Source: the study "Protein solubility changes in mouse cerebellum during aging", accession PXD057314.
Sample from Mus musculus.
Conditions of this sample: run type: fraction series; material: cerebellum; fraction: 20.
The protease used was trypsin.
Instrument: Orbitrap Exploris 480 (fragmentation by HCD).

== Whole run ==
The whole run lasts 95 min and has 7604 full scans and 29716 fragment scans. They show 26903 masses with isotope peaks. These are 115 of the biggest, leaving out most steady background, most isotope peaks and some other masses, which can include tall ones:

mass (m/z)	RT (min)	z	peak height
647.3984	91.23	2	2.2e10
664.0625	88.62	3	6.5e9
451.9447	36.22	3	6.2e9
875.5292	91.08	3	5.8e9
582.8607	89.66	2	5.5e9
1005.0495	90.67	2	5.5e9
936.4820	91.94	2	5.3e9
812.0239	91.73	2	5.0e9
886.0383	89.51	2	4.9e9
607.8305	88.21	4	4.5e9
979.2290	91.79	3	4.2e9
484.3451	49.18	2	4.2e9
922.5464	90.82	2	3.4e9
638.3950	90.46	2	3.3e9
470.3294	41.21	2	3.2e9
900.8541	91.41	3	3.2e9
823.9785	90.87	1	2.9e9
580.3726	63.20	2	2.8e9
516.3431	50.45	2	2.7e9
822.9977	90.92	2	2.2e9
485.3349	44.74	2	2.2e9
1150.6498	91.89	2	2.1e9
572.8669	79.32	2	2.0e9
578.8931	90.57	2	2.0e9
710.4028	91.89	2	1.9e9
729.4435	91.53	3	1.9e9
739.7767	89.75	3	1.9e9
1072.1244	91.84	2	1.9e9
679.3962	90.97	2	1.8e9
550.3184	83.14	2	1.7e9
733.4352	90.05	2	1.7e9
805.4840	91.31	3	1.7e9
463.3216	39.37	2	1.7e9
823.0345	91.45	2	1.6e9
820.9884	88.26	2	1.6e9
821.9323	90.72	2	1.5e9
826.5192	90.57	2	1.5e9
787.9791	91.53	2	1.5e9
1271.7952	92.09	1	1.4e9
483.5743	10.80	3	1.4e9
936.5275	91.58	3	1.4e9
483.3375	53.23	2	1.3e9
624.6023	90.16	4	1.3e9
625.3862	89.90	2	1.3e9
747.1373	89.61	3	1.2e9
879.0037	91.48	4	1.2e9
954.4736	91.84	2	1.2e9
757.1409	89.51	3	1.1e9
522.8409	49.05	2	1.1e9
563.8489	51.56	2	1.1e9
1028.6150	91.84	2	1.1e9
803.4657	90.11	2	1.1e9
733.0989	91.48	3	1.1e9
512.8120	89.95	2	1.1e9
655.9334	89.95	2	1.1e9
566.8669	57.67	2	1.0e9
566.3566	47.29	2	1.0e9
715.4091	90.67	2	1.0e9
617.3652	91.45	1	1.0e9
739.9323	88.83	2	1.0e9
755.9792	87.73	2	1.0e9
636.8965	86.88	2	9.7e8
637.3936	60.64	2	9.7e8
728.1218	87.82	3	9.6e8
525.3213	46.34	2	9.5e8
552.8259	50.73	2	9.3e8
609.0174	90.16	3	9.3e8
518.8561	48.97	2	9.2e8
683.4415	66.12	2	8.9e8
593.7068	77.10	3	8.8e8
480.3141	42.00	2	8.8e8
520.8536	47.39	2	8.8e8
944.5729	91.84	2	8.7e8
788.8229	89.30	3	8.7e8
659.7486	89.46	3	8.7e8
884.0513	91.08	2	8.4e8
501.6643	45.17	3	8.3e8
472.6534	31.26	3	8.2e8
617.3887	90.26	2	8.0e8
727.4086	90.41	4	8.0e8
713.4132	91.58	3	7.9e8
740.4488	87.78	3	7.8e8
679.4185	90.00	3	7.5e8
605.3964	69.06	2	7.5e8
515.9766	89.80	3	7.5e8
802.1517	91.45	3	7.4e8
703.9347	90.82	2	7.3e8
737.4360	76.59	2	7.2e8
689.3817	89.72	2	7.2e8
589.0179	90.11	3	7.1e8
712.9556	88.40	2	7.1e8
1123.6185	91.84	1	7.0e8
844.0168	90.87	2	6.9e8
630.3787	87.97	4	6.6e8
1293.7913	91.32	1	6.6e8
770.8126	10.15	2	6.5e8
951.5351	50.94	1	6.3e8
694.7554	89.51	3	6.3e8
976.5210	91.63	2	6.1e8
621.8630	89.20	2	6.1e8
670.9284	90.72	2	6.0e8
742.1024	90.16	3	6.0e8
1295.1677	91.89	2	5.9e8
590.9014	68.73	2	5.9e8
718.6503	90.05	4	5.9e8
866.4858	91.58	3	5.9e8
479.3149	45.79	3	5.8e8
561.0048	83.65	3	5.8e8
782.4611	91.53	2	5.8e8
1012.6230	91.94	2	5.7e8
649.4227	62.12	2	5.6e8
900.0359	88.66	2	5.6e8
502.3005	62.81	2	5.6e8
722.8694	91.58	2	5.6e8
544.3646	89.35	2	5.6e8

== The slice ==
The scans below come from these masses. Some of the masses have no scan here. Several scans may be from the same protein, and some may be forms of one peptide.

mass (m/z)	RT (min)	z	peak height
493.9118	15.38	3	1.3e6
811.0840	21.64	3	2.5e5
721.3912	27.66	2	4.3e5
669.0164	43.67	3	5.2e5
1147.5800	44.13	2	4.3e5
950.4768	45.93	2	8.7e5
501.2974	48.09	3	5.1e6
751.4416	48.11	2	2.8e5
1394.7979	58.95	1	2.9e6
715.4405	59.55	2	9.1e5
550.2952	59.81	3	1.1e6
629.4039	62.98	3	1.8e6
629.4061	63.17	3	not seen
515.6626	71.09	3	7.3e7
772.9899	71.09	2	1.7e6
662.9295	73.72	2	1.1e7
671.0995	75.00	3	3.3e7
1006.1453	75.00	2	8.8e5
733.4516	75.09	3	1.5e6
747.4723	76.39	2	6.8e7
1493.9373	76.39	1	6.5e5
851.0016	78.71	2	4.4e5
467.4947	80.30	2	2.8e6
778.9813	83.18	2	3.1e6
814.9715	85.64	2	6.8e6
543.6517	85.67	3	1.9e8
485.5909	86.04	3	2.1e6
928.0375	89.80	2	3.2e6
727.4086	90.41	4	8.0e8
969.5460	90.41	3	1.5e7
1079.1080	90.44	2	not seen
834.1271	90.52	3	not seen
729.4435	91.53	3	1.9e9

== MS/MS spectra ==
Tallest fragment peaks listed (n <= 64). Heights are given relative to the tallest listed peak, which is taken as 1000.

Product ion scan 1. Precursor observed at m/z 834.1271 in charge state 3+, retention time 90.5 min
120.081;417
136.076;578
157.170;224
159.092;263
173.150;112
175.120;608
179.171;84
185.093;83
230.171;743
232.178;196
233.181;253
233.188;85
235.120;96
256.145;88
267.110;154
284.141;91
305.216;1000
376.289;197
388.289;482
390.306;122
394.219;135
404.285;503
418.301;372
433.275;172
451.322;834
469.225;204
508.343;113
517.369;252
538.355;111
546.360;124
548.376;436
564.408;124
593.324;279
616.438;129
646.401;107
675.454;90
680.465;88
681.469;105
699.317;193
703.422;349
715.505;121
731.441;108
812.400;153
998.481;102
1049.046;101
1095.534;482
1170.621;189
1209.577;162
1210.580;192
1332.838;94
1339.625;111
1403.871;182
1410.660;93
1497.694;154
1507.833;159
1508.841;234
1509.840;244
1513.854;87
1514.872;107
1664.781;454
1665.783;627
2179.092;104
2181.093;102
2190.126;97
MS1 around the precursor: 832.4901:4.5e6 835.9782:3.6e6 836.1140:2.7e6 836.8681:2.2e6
Proposed sequence: [+304.2071]-VK[+304.2071]PASAENPWLTEYMR (very strong, 99%)
From: Centriole, cilia and spindle-associated protein (Ccsap, Q8QZT2)
Labelled peaks: 305.216 -> whole tag | 1665.783 -> y14 iso1 | 175.120 -> y1 | 136.076 -> immonium Y | 404.285 -> b1 | 1095.534 -> y8 | 1664.781 -> y14 | 703.422 -> b8 2+ | 159.092 -> immonium W | 469.225 -> y3 | 376.289 -> a1 | 699.317 -> y5 | 1210.580 -> y9 iso1 | 1209.577 -> y9 | 812.400 -> y6 | 546.360 -> b5 2+ | 646.401 -> b7 2+ | 998.481 -> y7 | 1049.046 -> y15 2+

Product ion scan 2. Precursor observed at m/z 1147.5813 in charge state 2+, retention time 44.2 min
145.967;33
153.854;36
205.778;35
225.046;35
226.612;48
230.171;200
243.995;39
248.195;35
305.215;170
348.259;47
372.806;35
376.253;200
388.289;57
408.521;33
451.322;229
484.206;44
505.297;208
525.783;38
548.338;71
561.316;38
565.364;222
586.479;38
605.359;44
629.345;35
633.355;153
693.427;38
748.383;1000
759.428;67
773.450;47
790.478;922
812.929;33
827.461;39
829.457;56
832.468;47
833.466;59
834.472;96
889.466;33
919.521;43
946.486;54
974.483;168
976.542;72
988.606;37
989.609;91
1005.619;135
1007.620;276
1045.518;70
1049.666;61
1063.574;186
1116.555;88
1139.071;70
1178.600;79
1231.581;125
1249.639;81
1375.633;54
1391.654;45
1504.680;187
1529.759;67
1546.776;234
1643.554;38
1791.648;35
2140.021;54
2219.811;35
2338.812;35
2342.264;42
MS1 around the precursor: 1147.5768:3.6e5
Proposed sequence: [+304.2071]-AEQDPEAADSGEPQNK[+304.2071] (very strong, 99%)
From: Telomeric repeat-binding factor 2-interacting protein 1 (Terf2ip, Q91VL8)
Labelled peaks: 748.383 -> b4 | 790.478 -> y4 | 1546.776 -> y12 | 451.322 -> y1 | 565.364 -> y2 | 505.297 -> b2 | 376.253 -> b1 | 1504.680 -> b12 | 1063.574 -> y7 | 305.215 -> whole tag | 974.483 -> b6 | 633.355 -> b3 | 1231.581 -> b9 | 1116.555 -> b8 | 1249.639 -> y9 | 1178.600 -> y8 | 976.542 -> y6 | 548.338 -> y2-NH3 | 1045.518 -> b7 | 1139.071 -> p-NH3 2+ | 1529.759 -> y12-NH3 | 1375.633 -> b11 | 946.486 -> a6 | 773.450 -> y4-NH3 | 348.259 -> a1 | 605.359 -> a3 | 484.206 -> PEAAD internal | 919.521 -> y5 | 693.427 -> y3

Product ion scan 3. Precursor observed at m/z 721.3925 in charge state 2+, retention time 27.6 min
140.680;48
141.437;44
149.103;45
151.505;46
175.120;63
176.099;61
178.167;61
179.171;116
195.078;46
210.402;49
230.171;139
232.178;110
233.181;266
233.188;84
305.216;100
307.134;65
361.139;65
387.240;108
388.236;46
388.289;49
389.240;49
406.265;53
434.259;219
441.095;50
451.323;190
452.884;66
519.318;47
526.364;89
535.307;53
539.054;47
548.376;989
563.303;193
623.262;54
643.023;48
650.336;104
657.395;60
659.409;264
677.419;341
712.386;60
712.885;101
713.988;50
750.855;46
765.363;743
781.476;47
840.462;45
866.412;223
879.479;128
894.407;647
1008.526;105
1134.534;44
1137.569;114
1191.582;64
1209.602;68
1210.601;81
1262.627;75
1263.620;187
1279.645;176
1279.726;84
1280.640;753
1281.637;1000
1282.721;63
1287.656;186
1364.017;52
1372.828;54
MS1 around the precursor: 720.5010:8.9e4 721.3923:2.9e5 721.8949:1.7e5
Proposed sequence: [+304.2071]-EESDEPK[+304.2071] (very strong, 99%)
From: Guanine nucleotide-binding protein-like 3 (Gnl3, Q8CI11)
Labelled peaks: 548.376 -> y2 | 765.363 -> b4 | 894.407 -> b5 | 677.419 -> y3 | 659.409 -> y3-H2O | 866.412 -> a5 | 434.259 -> b1 | 563.303 -> b2 | 451.323 -> y1 | 879.479 -> y5 | 1008.526 -> y6 | 650.336 -> b3 | 712.885 -> p-NH3 2+ | 305.216 -> whole tag | 712.386 -> p-H2O 2+ | 406.265 -> a1 | 535.307 -> a2

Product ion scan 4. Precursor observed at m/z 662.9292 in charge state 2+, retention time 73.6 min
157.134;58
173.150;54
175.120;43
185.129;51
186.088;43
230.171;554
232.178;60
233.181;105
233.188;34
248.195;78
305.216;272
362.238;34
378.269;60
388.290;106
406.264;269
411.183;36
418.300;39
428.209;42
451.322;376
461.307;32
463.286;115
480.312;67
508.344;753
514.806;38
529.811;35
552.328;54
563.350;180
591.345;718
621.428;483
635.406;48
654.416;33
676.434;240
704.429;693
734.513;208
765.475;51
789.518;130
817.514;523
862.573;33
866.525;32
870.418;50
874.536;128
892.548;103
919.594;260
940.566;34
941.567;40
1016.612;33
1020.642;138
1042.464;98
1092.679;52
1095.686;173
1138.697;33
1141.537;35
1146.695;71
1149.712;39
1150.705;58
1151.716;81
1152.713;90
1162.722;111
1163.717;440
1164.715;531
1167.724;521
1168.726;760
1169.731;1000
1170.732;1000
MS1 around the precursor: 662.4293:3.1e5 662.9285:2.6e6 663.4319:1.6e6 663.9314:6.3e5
Proposed sequence: [+304.2071]-TGQLLGK[+304.2071] (very strong, 99%)
From: Cell surface glycoprotein MUC18 (Mcam, Q8R2Y2)
Labelled peaks: 508.344 -> y2 | 591.345 -> b3 | 704.429 -> b4 | 817.514 -> b5 | 621.428 -> y3 | 451.322 -> y1 | 305.216 -> whole tag | 406.264 -> b1 | 919.594 -> y6 | 676.434 -> a4 | 734.513 -> y4 | 563.350 -> a3 | 789.518 -> a5 | 874.536 -> b6 | 463.286 -> b2 | 378.269 -> a1 | 862.573 -> y5 | 654.416 -> p-NH3 2+

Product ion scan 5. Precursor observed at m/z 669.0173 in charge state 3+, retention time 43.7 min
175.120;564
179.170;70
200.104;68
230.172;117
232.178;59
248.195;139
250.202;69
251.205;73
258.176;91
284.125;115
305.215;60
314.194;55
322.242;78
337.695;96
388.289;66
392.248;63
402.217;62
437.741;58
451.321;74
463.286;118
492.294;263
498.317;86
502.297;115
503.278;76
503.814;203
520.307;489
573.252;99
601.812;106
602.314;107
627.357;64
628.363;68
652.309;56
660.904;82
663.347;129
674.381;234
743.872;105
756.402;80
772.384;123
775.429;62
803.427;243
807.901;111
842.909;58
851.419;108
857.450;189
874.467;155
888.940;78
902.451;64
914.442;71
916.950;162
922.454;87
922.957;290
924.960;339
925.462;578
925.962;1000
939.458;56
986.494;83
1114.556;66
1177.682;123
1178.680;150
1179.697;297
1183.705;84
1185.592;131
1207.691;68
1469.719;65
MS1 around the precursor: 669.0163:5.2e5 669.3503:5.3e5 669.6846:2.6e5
Proposed sequence: [+304.2071]-SAGPGEAQETEELARR (very strong, 99%)
From: Cadherin EGF LAG seven-pass G-type receptor 2 (Celsr2, Q9R0M0)
Labelled peaks: 175.120 -> y1 | 520.307 -> b3 | 803.427 -> b6 | 674.381 -> b5 | 857.450 -> y7-NH3 | 874.467 -> b7 | 1185.592 -> y10-NH3 | 663.347 -> p-NH3 3+ | 463.286 -> b2 | 284.125 -> PGE internal | 502.297 -> b3-H2O | 602.314 -> y10 2+ iso1 | 601.812 -> y10 2+ | 258.176 -> y4 2+ | 498.317 -> y4-NH3 | 986.494 -> y8-NH3 | 756.402 -> y6-NH3 | 1114.556 -> y9-NH3 | 627.357 -> y5-NH3 | 392.248 -> b1 | 775.429 -> a6 | 305.215 -> whole tag | 437.741 -> y7 2+ | 314.194 -> y2-NH3

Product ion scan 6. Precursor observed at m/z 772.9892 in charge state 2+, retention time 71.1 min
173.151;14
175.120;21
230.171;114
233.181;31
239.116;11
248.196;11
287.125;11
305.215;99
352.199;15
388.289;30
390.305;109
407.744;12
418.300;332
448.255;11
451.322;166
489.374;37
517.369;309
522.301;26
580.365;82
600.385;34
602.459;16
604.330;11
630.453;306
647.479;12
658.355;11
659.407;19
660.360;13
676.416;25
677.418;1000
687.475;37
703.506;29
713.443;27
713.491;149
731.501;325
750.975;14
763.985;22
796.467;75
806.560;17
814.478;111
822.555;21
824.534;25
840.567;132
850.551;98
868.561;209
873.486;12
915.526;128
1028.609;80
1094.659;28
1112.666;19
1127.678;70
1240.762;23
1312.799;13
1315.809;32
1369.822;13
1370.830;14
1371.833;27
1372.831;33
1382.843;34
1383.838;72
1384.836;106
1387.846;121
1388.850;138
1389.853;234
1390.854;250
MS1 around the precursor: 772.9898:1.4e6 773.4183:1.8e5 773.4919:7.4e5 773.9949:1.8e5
Proposed sequence: [+304.2071]-LVLTHPEK[+304.2071] (very strong, 99%)
From: Protein disulfide-isomerase A4 (Pdia4, P08003)
Labelled peaks: 677.418 -> y3 | 418.300 -> b1 | 731.501 -> b4 | 517.369 -> b2 | 630.453 -> b3 | 868.561 -> b5 | 451.322 -> y1 | 713.491 -> b4-H2O | 840.567 -> a5 | 915.526 -> y5 | 814.478 -> y4 | 390.305 -> a1 | 305.215 -> whole tag | 850.551 -> b5-H2O | 580.365 -> y2 | 1028.609 -> y6 | 796.467 -> y4-H2O | 1127.678 -> y7 | 489.374 -> a2 | 703.506 -> a4 | 1094.659 -> b7 | 763.985 -> p-H2O 2+ | 659.407 -> y3-H2O | 602.459 -> a3 | 352.199 -> LTH internal | 407.744 -> y4 2+ | 239.116 -> TH internal

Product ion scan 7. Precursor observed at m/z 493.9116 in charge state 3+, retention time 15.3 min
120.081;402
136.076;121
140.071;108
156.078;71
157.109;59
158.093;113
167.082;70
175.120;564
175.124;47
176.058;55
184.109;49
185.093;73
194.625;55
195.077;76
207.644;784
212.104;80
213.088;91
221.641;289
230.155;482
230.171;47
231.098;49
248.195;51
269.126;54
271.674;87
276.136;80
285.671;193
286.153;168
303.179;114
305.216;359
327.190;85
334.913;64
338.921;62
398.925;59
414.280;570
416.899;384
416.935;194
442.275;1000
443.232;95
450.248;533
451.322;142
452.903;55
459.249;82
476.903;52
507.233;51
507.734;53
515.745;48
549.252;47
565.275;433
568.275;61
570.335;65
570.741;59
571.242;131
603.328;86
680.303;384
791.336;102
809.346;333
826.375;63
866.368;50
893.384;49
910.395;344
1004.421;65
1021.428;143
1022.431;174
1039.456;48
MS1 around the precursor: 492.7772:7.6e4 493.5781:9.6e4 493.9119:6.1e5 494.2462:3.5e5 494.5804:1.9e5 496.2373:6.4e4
Proposed sequence: [+304.2071]-HQTEDDFQR (very strong, 99%)
From: Mediator of RNA polymerase II transcription subunit 1 (Med1, Q925J9)
Labelled peaks: 442.275 -> b1 | 414.280 -> a1 | 175.120 -> y1 | 450.248 -> y3 | 565.275 -> y4 | 120.081 -> immonium F | 680.303 -> y5 | 305.216 -> whole tag | 910.395 -> y7 | 809.346 -> y6 | 221.641 -> b1 2+ | 285.671 -> b2 2+ | 1022.431 -> y8-NH3 iso1 | 286.153 -> y2-NH3 | 1021.428 -> y8-NH3 | 303.179 -> y2 | 158.093 -> y1-NH3 | 791.336 -> y6-H2O | 213.088 -> TE-H2O internal | 327.190 -> b3-H2O 2+ | 276.136 -> FQ internal | 570.335 -> b2 | 157.109 -> y1-H2O | 507.734 -> b6-NH3 2+ iso1 | 507.233 -> b6-NH3 2+ | 231.098 -> TE internal | 515.745 -> b6 2+

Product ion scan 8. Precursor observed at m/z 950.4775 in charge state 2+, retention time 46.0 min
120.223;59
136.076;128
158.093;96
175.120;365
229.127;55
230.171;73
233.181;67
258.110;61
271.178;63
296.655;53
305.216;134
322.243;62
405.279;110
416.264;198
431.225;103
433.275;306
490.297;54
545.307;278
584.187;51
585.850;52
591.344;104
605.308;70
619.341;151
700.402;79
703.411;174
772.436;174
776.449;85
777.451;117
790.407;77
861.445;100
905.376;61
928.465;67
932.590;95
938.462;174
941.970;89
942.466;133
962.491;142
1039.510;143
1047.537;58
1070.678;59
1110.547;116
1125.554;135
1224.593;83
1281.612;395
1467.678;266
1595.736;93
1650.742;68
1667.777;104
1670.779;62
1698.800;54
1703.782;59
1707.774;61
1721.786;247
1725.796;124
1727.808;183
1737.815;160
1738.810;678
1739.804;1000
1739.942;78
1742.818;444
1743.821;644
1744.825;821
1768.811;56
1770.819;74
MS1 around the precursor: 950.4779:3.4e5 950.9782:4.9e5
Proposed sequence: [+304.2071]-QGEGNATYTEEQLR (very strong, 99%)
From: DnaJ homolog subfamily C member 18 (Dnajc18, Q9CZJ9)
Labelled peaks: 1281.612 -> y11 | 175.120 -> y1 | 433.275 -> b1 | 545.307 -> y4 | 1467.678 -> y13 | 416.264 -> y3 | 938.462 -> y7 | 619.341 -> b3 | 1039.510 -> y8 | 962.491 -> b7 | 1125.554 -> b8 | 305.216 -> whole tag | 942.466 -> p-NH3 2+ iso1 | 136.076 -> immonium Y | 1110.547 -> y9 | 405.279 -> a1 | 591.344 -> a3 | 861.445 -> b6 | 158.093 -> y1-NH3 | 1595.736 -> b12-NH3 | 941.970 -> p-NH3 2+ | 1224.593 -> y10 | 790.407 -> b5 | 271.178 -> y2-NH3 | 490.297 -> b2

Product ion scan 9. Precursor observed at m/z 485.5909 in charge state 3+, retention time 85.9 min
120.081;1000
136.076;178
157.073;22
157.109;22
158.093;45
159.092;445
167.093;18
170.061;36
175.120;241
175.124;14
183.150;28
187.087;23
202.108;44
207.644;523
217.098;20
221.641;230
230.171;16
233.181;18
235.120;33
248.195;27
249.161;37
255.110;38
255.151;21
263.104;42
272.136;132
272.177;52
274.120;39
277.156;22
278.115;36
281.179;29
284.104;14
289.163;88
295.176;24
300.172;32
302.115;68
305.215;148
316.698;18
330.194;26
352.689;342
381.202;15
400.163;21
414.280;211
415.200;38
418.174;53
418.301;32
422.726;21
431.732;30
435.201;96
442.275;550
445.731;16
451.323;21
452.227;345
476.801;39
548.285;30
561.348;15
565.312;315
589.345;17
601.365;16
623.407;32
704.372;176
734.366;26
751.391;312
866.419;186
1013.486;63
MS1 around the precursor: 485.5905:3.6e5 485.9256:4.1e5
Proposed sequence: [+304.2071]-HFDWLYNR (very strong, 99%)
From: Sorting nexin-33 (Snx33, Q4VAA7)
Labelled peaks: 120.081 -> immonium F | 442.275 -> b1 | 159.092 -> immonium W | 452.227 -> y3 | 352.689 -> b3 2+ | 565.312 -> y4 | 751.391 -> y5 | 175.120 -> y1 | 221.641 -> b1 2+ | 414.280 -> a1 | 866.419 -> y6 | 136.076 -> immonium Y | 704.372 -> b3 | 305.215 -> whole tag | 272.136 -> y2-NH3 | 435.201 -> y3-NH3 | 289.163 -> y2 | 302.115 -> DW internal | 1013.486 -> y7 | 272.177 -> WL-CO internal | 158.093 -> y1-NH3 | 263.104 -> FD internal | 274.120 -> DW-CO internal | 415.200 -> DWL internal | 249.161 -> LY-CO internal | 278.115 -> YN internal | 300.172 -> WL internal | 548.285 -> y4-NH3 | 734.366 -> y5-NH3 | 295.176 -> b2 2+ | 157.109 -> y1-H2O | 277.156 -> LY internal | 589.345 -> b2 | 445.731 -> b4 2+ | 561.348 -> a2

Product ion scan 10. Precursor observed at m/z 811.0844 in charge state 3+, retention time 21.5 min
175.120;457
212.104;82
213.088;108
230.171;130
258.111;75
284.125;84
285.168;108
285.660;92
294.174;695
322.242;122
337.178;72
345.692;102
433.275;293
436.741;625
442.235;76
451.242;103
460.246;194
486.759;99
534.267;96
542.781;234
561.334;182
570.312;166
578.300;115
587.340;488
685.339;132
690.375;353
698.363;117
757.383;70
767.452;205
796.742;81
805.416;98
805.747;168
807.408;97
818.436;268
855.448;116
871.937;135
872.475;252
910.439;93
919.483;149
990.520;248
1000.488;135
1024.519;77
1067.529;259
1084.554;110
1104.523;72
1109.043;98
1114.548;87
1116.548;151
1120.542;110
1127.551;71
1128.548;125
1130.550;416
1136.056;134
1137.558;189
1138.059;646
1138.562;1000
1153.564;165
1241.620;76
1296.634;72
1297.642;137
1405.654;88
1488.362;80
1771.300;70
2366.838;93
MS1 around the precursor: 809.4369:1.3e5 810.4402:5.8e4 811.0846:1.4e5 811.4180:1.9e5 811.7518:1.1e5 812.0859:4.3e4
Proposed sequence: [+304.2071]-QQEQTAQGTAPDAVDQQRR (very strong, 99%)
From: Lipopolysaccharide-responsive and beige-like anchor protein (Lrba, Q9ESE1)
Labelled peaks: 1138.562 -> y10-NH3 | 294.174 -> y4 2+ | 436.741 -> y7 2+ | 587.340 -> y4 | 175.120 -> y1 | 690.375 -> b3 | 433.275 -> b1 | 818.436 -> b4 | 1067.529 -> y9-NH3 | 872.475 -> y7 | 990.520 -> b6 | 542.781 -> y9 2+ | 561.334 -> b2 | 570.312 -> y4-NH3 | 919.483 -> b5 | 685.339 -> y5-NH3 | 855.448 -> y7-NH3 | 578.300 -> y10 2+ | 1084.554 -> y9 | 1120.542 -> b18-NH3 2+ | 213.088 -> PD internal | 285.168 -> QR internal | 807.408 -> y15 2+ | 534.267 -> y9-NH3 2+ | 285.660 -> y4-NH3 2+ | 284.125 -> APD internal | 258.111 -> QE internal | 1296.634 -> y12-NH3

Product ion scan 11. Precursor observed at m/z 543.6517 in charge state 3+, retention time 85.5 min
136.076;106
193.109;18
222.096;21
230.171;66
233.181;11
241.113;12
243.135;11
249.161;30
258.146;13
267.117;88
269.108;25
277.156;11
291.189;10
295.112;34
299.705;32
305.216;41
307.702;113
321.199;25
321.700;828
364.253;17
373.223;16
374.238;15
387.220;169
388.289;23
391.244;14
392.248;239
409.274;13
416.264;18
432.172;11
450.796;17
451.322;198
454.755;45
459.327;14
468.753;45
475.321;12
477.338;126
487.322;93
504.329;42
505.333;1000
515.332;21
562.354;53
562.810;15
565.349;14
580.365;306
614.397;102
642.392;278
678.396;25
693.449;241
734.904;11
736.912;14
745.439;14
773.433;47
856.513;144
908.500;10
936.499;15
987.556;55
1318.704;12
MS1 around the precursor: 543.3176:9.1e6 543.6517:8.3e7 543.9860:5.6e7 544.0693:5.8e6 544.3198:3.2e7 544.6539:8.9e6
Proposed sequence: [+304.2071]-SLHMYLEK[+304.2071] (very strong, 99%)
From: Enoyl-CoA delta isomerase 1, mitochondrial (Eci1, P42125)
Labelled peaks: 505.333 -> b2 | 321.700 -> b3 2+ | 580.365 -> y2 | 642.392 -> b3 | 693.449 -> y3 | 392.248 -> b1 | 451.322 -> y1 | 387.220 -> b4 2+ | 856.513 -> y4 | 477.338 -> a2 | 136.076 -> immonium Y | 614.397 -> a3 | 487.322 -> b2-H2O | 267.117 -> MY-CO internal | 987.556 -> y5 | 562.354 -> y2-H2O | 773.433 -> b4 | 468.753 -> b5 2+ | 305.216 -> whole tag | 295.112 -> MY internal | 249.161 -> YL-CO internal | 269.108 -> HM internal | 364.253 -> a1 | 936.499 -> b5 | 562.810 -> y6 2+ | 745.439 -> a4 | 241.113 -> HM-CO internal | 432.172 -> HMY internal | 277.156 -> YL internal | 243.135 -> LE internal | 908.500 -> a5

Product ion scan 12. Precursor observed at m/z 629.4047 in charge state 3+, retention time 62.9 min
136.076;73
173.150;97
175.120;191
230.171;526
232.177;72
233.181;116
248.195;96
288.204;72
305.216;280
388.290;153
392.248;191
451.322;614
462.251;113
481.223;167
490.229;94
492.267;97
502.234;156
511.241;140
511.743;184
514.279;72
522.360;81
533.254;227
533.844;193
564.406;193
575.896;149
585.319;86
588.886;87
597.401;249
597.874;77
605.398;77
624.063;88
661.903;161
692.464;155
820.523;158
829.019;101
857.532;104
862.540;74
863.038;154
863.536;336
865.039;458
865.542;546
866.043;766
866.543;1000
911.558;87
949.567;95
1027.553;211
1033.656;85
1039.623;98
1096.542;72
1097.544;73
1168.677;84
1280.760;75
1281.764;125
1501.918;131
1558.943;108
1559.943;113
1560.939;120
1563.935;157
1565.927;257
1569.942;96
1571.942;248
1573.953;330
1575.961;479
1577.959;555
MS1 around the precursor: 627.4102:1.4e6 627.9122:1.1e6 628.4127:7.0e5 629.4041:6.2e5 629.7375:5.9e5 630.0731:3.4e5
Proposed sequence: [+304.2071]-SLK[+304.2071]EQQLK[+304.2071] (strong, 90%)
From: F-BAR and double SH3 domains protein 2 (Fchsd2, Q3USJ8)
Labelled peaks: 451.322 -> y1 | 305.216 -> whole tag | 533.844 -> b4 2+ | 564.406 -> y2 | 392.248 -> b1 | 661.903 -> b6 2+ | 820.523 -> y4 | 692.464 -> y3 | 949.567 -> y5 | 597.874 -> b5 2+

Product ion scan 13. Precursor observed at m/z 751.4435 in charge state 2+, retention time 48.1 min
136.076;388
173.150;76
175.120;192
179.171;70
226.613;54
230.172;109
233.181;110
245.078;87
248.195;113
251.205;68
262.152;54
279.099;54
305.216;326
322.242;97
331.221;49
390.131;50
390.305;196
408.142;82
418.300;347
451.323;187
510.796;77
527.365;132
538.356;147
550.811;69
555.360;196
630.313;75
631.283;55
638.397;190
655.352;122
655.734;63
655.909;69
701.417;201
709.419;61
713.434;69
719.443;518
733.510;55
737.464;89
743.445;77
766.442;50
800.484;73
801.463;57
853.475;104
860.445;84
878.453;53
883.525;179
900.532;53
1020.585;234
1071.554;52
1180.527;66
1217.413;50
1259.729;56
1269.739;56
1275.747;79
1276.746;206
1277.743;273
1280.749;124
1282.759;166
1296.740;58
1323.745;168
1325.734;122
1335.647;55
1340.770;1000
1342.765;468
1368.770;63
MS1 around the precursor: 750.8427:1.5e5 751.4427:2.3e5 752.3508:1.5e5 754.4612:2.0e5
Proposed sequence: [+304.2071]-IHM[+15.9949]VYSK[+304.2071] (very strong, 99%)
From: U1 small nuclear ribonucleoprotein 70 kDa (Snrnp70, Q62376)
Labelled peaks: 719.443 -> p-CH4SO 2+ | 136.076 -> immonium Y | 418.300 -> b1 | 305.216 -> whole tag | 1020.585 -> y6-CH4SO | 701.417 -> y3 | 390.305 -> a1 | 555.360 -> b2 | 638.397 -> b3-CH4SO | 451.323 -> y1 | 883.525 -> y5-CH4SO | 538.356 -> y2 | 527.365 -> a2 | 737.464 -> b4-CH4SO | 800.484 -> y4 | 801.463 -> b4 | 900.532 -> b5-CH4SO

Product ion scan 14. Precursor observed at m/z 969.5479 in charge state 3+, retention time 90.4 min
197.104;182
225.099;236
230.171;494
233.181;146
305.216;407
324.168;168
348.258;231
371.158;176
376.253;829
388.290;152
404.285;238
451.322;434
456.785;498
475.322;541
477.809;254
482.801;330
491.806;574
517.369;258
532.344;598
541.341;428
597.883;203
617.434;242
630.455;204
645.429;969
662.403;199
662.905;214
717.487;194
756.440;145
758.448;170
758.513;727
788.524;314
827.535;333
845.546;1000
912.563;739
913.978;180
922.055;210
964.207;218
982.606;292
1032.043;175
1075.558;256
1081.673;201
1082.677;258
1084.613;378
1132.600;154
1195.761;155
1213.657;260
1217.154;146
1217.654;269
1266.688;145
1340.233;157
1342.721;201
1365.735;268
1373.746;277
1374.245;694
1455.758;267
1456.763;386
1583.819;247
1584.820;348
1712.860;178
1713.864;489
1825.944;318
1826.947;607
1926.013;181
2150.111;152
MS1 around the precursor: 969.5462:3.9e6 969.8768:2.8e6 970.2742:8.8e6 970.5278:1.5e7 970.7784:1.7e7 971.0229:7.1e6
Proposed sequence: [+304.2071]-AVGLISHVLEQNQEGDAAYRK[+304.2071] (strong, 90%)
From: Methylglutaconyl-CoA hydratase, mitochondrial (Auh, Q9JLZ3)
Labelled peaks: 845.546 -> b6 | 645.429 -> b4 | 376.253 -> b1 | 912.563 -> y5 | 758.513 -> b5 | 1826.947 -> y13 iso1 | 532.344 -> b3 | 491.806 -> b7 2+ | 475.322 -> b2 | 456.785 -> y5 2+ | 451.322 -> y1 | 541.341 -> b8 2+ | 305.216 -> whole tag | 1456.763 -> y10 iso1 | 1084.613 -> y7 | 1584.820 -> y11 iso1 | 827.535 -> b6-H2O | 482.801 -> b7-H2O 2+ | 1825.944 -> y13 | 982.606 -> b7 | 1455.758 -> y10 | 1213.657 -> y8 | 1082.677 -> b8 iso1 | 1583.819 -> y11 | 617.434 -> a4 | 225.099 -> SH internal | 348.258 -> a1 | 662.905 -> b10 2+ iso1 | 597.883 -> b9 2+ | 1081.673 -> b8 | 662.403 -> b10 2+ | 197.104 -> SH-CO internal | 1712.860 -> y12 | 324.168 -> SHV internal

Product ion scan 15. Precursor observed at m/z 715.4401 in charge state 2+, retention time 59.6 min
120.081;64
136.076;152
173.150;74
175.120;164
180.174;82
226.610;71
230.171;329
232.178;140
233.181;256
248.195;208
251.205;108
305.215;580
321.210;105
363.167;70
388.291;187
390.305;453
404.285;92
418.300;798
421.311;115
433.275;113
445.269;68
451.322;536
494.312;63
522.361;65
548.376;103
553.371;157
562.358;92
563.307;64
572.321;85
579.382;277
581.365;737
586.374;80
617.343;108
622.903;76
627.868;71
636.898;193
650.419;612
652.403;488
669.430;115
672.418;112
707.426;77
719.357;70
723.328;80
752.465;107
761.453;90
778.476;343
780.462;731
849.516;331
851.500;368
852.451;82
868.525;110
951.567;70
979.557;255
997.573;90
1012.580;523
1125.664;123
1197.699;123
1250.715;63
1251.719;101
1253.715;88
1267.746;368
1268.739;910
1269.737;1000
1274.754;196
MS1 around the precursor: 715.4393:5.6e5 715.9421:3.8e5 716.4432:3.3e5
Proposed sequence: [+304.2071]-LYAQAQK[+304.2071] (very strong, 99%)
From: Tight junction protein ZO-3 (Tjp3, Q9QXY1)
Labelled peaks: 418.300 -> b1 | 581.365 -> b2 | 780.462 -> b4 | 650.419 -> y3 | 305.215 -> whole tag | 451.322 -> y1 | 1012.580 -> y6 | 652.403 -> b3 | 390.305 -> a1 | 851.500 -> b5 | 778.476 -> y4 | 849.516 -> y5 | 579.382 -> y2 | 979.557 -> b6 | 553.371 -> a2 | 136.076 -> immonium Y | 752.465 -> a4 | 562.358 -> y2-NH3 | 761.453 -> y4-NH3 | 951.567 -> a6 | 363.167 -> YAQ internal

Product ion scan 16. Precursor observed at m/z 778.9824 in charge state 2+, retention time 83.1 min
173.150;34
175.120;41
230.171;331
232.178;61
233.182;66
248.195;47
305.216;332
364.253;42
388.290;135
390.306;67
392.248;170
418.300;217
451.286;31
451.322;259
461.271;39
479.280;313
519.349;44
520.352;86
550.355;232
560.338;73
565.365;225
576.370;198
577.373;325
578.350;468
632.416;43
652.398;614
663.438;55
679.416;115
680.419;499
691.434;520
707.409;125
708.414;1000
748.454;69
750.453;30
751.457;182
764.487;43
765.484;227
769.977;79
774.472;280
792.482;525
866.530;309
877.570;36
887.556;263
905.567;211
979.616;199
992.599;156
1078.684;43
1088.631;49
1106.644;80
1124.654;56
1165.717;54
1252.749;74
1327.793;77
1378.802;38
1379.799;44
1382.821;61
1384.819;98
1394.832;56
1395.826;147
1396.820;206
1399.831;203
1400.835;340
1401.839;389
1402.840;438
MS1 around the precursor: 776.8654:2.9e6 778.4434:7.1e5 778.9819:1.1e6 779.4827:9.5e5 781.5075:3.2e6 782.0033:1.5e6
Proposed sequence: [+304.2071]-SSVLTISNK[+304.2071] (very strong, 99%)
From: Nuclear pore complex protein Nup214 (Nup214, Q80U93)
Labelled peaks: 652.398 -> y3 | 792.482 -> b5 | 691.434 -> b4 | 578.350 -> b3 | 305.216 -> whole tag | 479.280 -> b2 | 866.530 -> y5 | 774.472 -> b5-H2O | 887.556 -> b6-H2O | 451.322 -> y1 | 550.355 -> a3 | 765.484 -> y4 | 565.365 -> y2 | 905.567 -> b6 | 979.616 -> y6 | 392.248 -> b1 | 992.599 -> b7 | 1106.644 -> b8 | 769.977 -> p-H2O 2+ | 560.338 -> b3-H2O | 748.454 -> y4-NH3 | 663.438 -> a4 | 1165.717 -> y8 | 1088.631 -> b8-H2O | 764.487 -> a5 | 1078.684 -> y7 | 364.253 -> a1 | 461.271 -> b2-H2O | 877.570 -> a6 | 451.286 -> a2

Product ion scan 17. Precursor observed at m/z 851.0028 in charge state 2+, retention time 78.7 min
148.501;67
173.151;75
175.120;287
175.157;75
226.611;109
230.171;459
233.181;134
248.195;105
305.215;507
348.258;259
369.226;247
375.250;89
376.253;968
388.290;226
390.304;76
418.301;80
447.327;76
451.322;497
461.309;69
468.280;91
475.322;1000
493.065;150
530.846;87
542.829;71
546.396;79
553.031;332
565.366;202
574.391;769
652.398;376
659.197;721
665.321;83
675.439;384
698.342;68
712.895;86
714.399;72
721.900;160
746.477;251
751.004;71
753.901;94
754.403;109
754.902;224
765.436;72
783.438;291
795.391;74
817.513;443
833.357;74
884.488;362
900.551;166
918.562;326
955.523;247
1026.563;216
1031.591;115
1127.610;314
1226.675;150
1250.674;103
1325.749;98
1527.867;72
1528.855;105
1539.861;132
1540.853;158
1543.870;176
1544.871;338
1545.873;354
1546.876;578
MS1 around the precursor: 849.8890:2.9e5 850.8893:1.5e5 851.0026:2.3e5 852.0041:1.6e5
Proposed sequence: [+304.2071]-AVVTAATMSNK[+304.2071] (very strong, 99%)
From: Metabotropic glutamate receptor 4 (Grm4, Q68EF4)
Labelled peaks: 475.322 -> b2 | 376.253 -> b1 | 574.391 -> b3 | 305.215 -> whole tag | 451.322 -> y1 | 817.513 -> b6 | 675.439 -> b4 | 652.398 -> y3 | 884.488 -> y5 | 918.562 -> b7 | 1127.610 -> y8 | 783.438 -> y4 | 348.258 -> a1 | 746.477 -> b5 | 955.523 -> y6 | 1026.563 -> y7 | 565.366 -> y2 | 900.551 -> b7-H2O | 1226.675 -> y9 | 1031.591 -> b8-H2O | 1250.674 -> b10 | 1325.749 -> y10 | 546.396 -> a3 | 447.327 -> a2

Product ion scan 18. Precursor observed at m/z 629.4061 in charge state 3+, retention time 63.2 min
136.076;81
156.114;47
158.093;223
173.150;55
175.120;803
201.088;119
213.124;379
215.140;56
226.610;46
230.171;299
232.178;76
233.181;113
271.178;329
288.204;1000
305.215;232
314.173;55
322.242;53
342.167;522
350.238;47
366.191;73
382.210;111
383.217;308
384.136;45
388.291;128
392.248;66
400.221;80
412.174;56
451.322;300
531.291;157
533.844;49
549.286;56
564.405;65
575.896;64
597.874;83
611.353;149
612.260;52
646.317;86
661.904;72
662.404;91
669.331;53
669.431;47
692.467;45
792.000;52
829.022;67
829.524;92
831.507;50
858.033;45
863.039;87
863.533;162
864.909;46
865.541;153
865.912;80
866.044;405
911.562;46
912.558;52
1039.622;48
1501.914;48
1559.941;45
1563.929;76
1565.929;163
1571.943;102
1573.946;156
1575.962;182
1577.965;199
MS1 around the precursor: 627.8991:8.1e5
Same precursor as scan 12 and at about the same time. Recurring here: scan 12's b1, b4 2+, b5 2+, b6 2+, y1, y2 and y3.
Proposed sequence: [+304.2071]-SLK[+304.2071]EQQLK[+304.2071] (strong, 90%)
From: F-BAR and double SH3 domains protein 2 (Fchsd2, Q3USJ8)
Labelled peaks: 451.322 -> y1 | 305.215 -> whole tag | 662.404 -> b6 2+ iso1 | 597.874 -> b5 2+ | 661.904 -> b6 2+ | 392.248 -> b1 | 564.405 -> y2 | 533.844 -> b4 2+ | 692.467 -> y3

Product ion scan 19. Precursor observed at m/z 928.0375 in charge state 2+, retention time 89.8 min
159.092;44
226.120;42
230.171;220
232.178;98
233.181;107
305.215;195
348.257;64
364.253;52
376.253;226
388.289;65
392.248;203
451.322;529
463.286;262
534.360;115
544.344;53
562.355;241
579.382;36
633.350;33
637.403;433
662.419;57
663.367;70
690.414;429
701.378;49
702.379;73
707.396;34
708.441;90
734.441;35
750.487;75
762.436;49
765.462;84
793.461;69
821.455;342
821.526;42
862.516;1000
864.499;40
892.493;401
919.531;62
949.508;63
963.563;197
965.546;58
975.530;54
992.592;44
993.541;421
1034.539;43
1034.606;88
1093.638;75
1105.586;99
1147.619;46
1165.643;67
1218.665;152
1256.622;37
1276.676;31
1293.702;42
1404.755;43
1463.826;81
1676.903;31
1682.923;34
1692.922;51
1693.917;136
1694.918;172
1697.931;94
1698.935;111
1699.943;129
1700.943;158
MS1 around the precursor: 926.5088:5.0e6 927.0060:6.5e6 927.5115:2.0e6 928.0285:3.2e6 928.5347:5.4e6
Proposed sequence: [+304.2071]-SPSSVTGNALWK[+304.2071] (very strong, 99%)
From: Telomeric repeat-binding factor 2-interacting protein 1 (Terf2ip, Q91VL8)
Labelled peaks: 451.322 -> y1 | 637.403 -> y2 | 392.248 -> b1 | 305.215 -> whole tag | 1218.665 -> b10 | 1105.586 -> b9 | 1463.826 -> y11 | 1093.638 -> y7 | 750.487 -> y3 | 663.367 -> b4 | 919.531 -> p-NH3 2+ | 364.253 -> a1 | 762.436 -> b5 | 992.592 -> y6 | 159.092 -> immonium W | 1404.755 -> b11 | 821.526 -> y4 | 734.441 -> a5

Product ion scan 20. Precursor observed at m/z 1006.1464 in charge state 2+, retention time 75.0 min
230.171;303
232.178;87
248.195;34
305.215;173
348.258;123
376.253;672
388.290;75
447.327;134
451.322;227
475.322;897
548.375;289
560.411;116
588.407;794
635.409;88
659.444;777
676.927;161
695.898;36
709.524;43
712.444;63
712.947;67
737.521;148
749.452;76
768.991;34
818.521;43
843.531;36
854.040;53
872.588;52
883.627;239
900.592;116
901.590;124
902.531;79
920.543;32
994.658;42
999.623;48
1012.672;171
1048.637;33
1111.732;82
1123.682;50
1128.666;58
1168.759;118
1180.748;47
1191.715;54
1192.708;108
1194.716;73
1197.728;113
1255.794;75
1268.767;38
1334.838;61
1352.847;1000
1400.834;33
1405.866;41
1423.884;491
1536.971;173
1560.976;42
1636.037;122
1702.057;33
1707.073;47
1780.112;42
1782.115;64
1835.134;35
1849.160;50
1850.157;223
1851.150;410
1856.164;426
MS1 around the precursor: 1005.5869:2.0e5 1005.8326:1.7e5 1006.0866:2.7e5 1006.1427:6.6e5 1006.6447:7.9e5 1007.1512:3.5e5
Proposed sequence: [+304.2071]-AVIAPSGVEK[+304.2071]K[+304.2071] (very strong, 99%)
From: NADH dehydrogenase [ubiquinone] 1 beta subcomplex subunit 11, mitochondrial (Ndufb11, O09111)
Labelled peaks: 1352.847 -> y7 | 475.322 -> b2 | 588.407 -> b3 | 659.444 -> b4 | 376.253 -> b1 | 1423.884 -> y8 | 883.627 -> y2 | 451.322 -> y1 | 1536.971 -> y9 | 305.215 -> whole tag | 1012.672 -> y3 | 676.927 -> y7 2+ | 447.327 -> a2 | 348.258 -> a1 | 1636.037 -> y10 | 1168.759 -> y5 | 560.411 -> a3 | 1111.732 -> y4 | 902.531 -> PSGVEK[+304.2071] internal | 1255.794 -> y6 | 712.947 -> y8 2+ iso1 | 712.444 -> y8 2+ | 1334.838 -> y7-H2O | 1128.666 -> b9 | 999.623 -> b8 | 818.521 -> y10 2+ | 1560.976 -> b10 | 994.658 -> y3-H2O | 1405.866 -> y8-H2O | 843.531 -> b6 | 768.991 -> y9 2+

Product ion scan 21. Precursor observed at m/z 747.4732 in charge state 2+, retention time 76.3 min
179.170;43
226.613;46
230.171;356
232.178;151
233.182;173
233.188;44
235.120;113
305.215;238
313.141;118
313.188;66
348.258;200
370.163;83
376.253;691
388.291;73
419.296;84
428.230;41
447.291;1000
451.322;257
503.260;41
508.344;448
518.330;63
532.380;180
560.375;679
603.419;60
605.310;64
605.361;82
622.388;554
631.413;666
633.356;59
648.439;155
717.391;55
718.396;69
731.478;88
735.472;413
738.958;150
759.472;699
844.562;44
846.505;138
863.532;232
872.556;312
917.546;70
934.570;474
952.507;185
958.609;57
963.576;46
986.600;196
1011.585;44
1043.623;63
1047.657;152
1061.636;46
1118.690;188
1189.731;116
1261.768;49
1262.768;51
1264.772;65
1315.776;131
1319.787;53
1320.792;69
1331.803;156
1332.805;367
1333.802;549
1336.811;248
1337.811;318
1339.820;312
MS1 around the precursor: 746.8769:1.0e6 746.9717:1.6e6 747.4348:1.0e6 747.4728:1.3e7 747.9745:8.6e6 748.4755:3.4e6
Proposed sequence: [+304.2071]-AAIAQLNGK[+304.2071] (very strong, 99%)
From: RNA-binding protein 14 (Rbm14, Q8C2Q3)
Labelled peaks: 447.291 -> b2 | 759.472 -> b5 | 376.253 -> b1 | 560.375 -> b3 | 631.413 -> b4 | 622.388 -> y3 | 934.570 -> y6 | 508.344 -> y2 | 735.472 -> y4 | 872.556 -> b6 | 451.322 -> y1 | 305.215 -> whole tag | 863.532 -> y5 | 348.258 -> a1 | 986.600 -> b7 | 1118.690 -> y8 | 532.380 -> a3 | 1047.657 -> y7 | 738.958 -> p-NH3 2+ | 846.505 -> y5-NH3 | 731.478 -> a5 | 419.296 -> a2 | 605.361 -> y3-NH3 | 917.546 -> y6-NH3 | 313.188 -> IAQ internal | 1043.623 -> b8 | 603.419 -> a4 | 958.609 -> a7 | 844.562 -> a6

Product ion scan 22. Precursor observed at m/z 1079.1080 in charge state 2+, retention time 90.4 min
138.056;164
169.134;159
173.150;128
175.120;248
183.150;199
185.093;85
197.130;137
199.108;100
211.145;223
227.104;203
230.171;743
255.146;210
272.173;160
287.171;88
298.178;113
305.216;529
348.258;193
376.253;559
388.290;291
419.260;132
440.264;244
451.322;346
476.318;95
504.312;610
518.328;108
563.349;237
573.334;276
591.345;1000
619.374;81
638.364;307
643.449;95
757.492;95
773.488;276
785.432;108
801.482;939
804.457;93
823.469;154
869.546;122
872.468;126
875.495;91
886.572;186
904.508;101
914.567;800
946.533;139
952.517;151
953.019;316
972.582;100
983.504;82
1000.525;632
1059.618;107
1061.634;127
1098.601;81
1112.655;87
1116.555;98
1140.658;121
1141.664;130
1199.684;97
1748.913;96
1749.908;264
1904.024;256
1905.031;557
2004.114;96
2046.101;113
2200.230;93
Proposed sequence: [+304.2071]-NVTGQAALFQGPSMK[+304.2071] (strong, 90%)
From: Phosphatase and actin regulator 3 (Phactr3, Q8BYK5)
Labelled peaks: 305.216 -> whole tag | 451.322 -> y1 | 823.469 -> y5 | 946.533 -> b7 | 419.260 -> b1 | 518.328 -> b2 | 1059.618 -> b8 | 804.457 -> b5 | 875.495 -> b6 | 1098.601 -> y7 | 619.374 -> b3

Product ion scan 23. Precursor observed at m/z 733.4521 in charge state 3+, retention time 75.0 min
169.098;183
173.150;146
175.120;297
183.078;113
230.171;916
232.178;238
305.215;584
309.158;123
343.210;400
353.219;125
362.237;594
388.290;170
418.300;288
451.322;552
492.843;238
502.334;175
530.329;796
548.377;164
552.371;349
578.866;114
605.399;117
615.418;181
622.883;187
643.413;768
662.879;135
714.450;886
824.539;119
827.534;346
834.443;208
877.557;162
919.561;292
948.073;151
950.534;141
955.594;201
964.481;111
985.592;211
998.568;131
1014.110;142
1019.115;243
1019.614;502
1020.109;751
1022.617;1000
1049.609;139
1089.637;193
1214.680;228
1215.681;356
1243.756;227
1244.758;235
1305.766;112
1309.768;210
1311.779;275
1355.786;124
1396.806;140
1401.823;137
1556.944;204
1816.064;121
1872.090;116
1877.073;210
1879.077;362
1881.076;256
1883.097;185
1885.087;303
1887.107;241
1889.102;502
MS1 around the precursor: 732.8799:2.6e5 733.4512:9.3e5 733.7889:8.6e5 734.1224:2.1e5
Proposed sequence: [+304.2071]-GPALAIQSGDK[+304.2071]TK[+304.2071] (very strong, 99%)
From: RNA-binding protein 14 (Rbm14, Q8C2Q3)
Labelled peaks: 714.450 -> b5 | 530.329 -> b3 | 643.413 -> b4 | 362.237 -> b1 | 305.215 -> whole tag | 451.322 -> y1 | 552.371 -> y2 | 827.534 -> b6 | 492.843 -> y3 2+ | 1244.758 -> y6 iso1 | 1214.680 -> b10 | 1243.756 -> y6 | 955.594 -> b7 | 615.418 -> a4 | 502.334 -> a3 | 353.219 -> PALA internal | 578.866 -> y5 2+

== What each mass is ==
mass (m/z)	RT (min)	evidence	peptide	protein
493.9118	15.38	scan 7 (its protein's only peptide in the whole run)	[+304.2071]-HQTEDDFQR	Med1 (rests on one peptide)
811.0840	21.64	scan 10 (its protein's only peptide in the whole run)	[+304.2071]-QQEQTAQGTAPDAVDQQRR	Lrba (rests on one peptide)
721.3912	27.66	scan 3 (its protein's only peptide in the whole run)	[+304.2071]-EESDEPK[+304.2071]	Gnl3 (rests on one peptide)
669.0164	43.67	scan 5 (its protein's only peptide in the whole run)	[+304.2071]-SAGPGEAQETEELARR	Celsr2 (rests on one peptide)
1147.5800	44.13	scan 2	[+304.2071]-AEQDPEAADSGEPQNK[+304.2071]	Terf2ip
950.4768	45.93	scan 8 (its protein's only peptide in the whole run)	[+304.2071]-QGEGNATYTEEQLR	Dnajc18 (rests on one peptide)
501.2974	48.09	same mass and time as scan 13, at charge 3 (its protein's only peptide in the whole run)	[+304.2071]-IHM[+15.9949]VYSK[+304.2071]	Snrnp70 (rests on one peptide)
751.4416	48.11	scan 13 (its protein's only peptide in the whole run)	[+304.2071]-IHM[+15.9949]VYSK[+304.2071]	Snrnp70 (rests on one peptide)
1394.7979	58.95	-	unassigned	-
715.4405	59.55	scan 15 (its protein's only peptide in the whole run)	[+304.2071]-LYAQAQK[+304.2071]	Tjp3 (rests on one peptide)
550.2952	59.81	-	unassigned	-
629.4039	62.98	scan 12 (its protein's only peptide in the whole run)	[+304.2071]-SLK[+304.2071]EQQLK[+304.2071]	Fchsd2 (rests on one peptide)
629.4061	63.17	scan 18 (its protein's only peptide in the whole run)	[+304.2071]-SLK[+304.2071]EQQLK[+304.2071]	Fchsd2 (rests on one peptide)
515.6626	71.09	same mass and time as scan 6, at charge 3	[+304.2071]-LVLTHPEK[+304.2071]	Pdia4
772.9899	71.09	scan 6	[+304.2071]-LVLTHPEK[+304.2071]	Pdia4
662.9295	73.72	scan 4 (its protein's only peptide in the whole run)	[+304.2071]-TGQLLGK[+304.2071]	Mcam (rests on one peptide)
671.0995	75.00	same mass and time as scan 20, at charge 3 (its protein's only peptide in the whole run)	[+304.2071]-AVIAPSGVEK[+304.2071]K[+304.2071]	Ndufb11 (rests on one peptide)
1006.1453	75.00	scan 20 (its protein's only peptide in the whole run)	[+304.2071]-AVIAPSGVEK[+304.2071]K[+304.2071]	Ndufb11 (rests on one peptide)
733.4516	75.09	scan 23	[+304.2071]-GPALAIQSGDK[+304.2071]TK[+304.2071]	Rbm14
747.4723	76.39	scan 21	[+304.2071]-AAIAQLNGK[+304.2071]	Rbm14
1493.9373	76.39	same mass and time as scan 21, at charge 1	[+304.2071]-AAIAQLNGK[+304.2071]	Rbm14
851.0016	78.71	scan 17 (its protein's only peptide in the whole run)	[+304.2071]-AVVTAATMSNK[+304.2071]	Grm4 (rests on one peptide)
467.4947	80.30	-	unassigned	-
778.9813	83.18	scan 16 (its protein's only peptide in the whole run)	[+304.2071]-SSVLTISNK[+304.2071]	Nup214 (rests on one peptide)
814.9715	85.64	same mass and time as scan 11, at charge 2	[+304.2071]-SLHMYLEK[+304.2071]	Eci1
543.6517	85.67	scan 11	[+304.2071]-SLHMYLEK[+304.2071]	Eci1
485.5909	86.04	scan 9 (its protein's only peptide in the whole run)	[+304.2071]-HFDWLYNR	Snx33 (rests on one peptide)
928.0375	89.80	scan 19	[+304.2071]-SPSSVTGNALWK[+304.2071]	Terf2ip
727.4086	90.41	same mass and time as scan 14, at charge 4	[+304.2071]-AVGLISHVLEQNQEGDAAYRK[+304.2071]	Auh
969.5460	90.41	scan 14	[+304.2071]-AVGLISHVLEQNQEGDAAYRK[+304.2071]	Auh
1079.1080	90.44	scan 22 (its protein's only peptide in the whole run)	[+304.2071]-NVTGQAALFQGPSMK[+304.2071]	Phactr3 (rests on one peptide)
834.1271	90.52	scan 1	[+304.2071]-VK[+304.2071]PASAENPWLTEYMR	Ccsap
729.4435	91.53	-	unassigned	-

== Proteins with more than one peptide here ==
- Scans 2 and 19: 2 peptides of Telomeric repeat-binding factor 2-interacting protein 1 (Terf2ip, Q91VL8). These scans cover residues 151-162 and 210-225 of its 393 residues.
- Scans 21 and 23: 2 peptides of RNA-binding protein 14 (Rbm14, Q8C2Q3). These scans cover residues 127-135 and 154-166 of its 669 residues.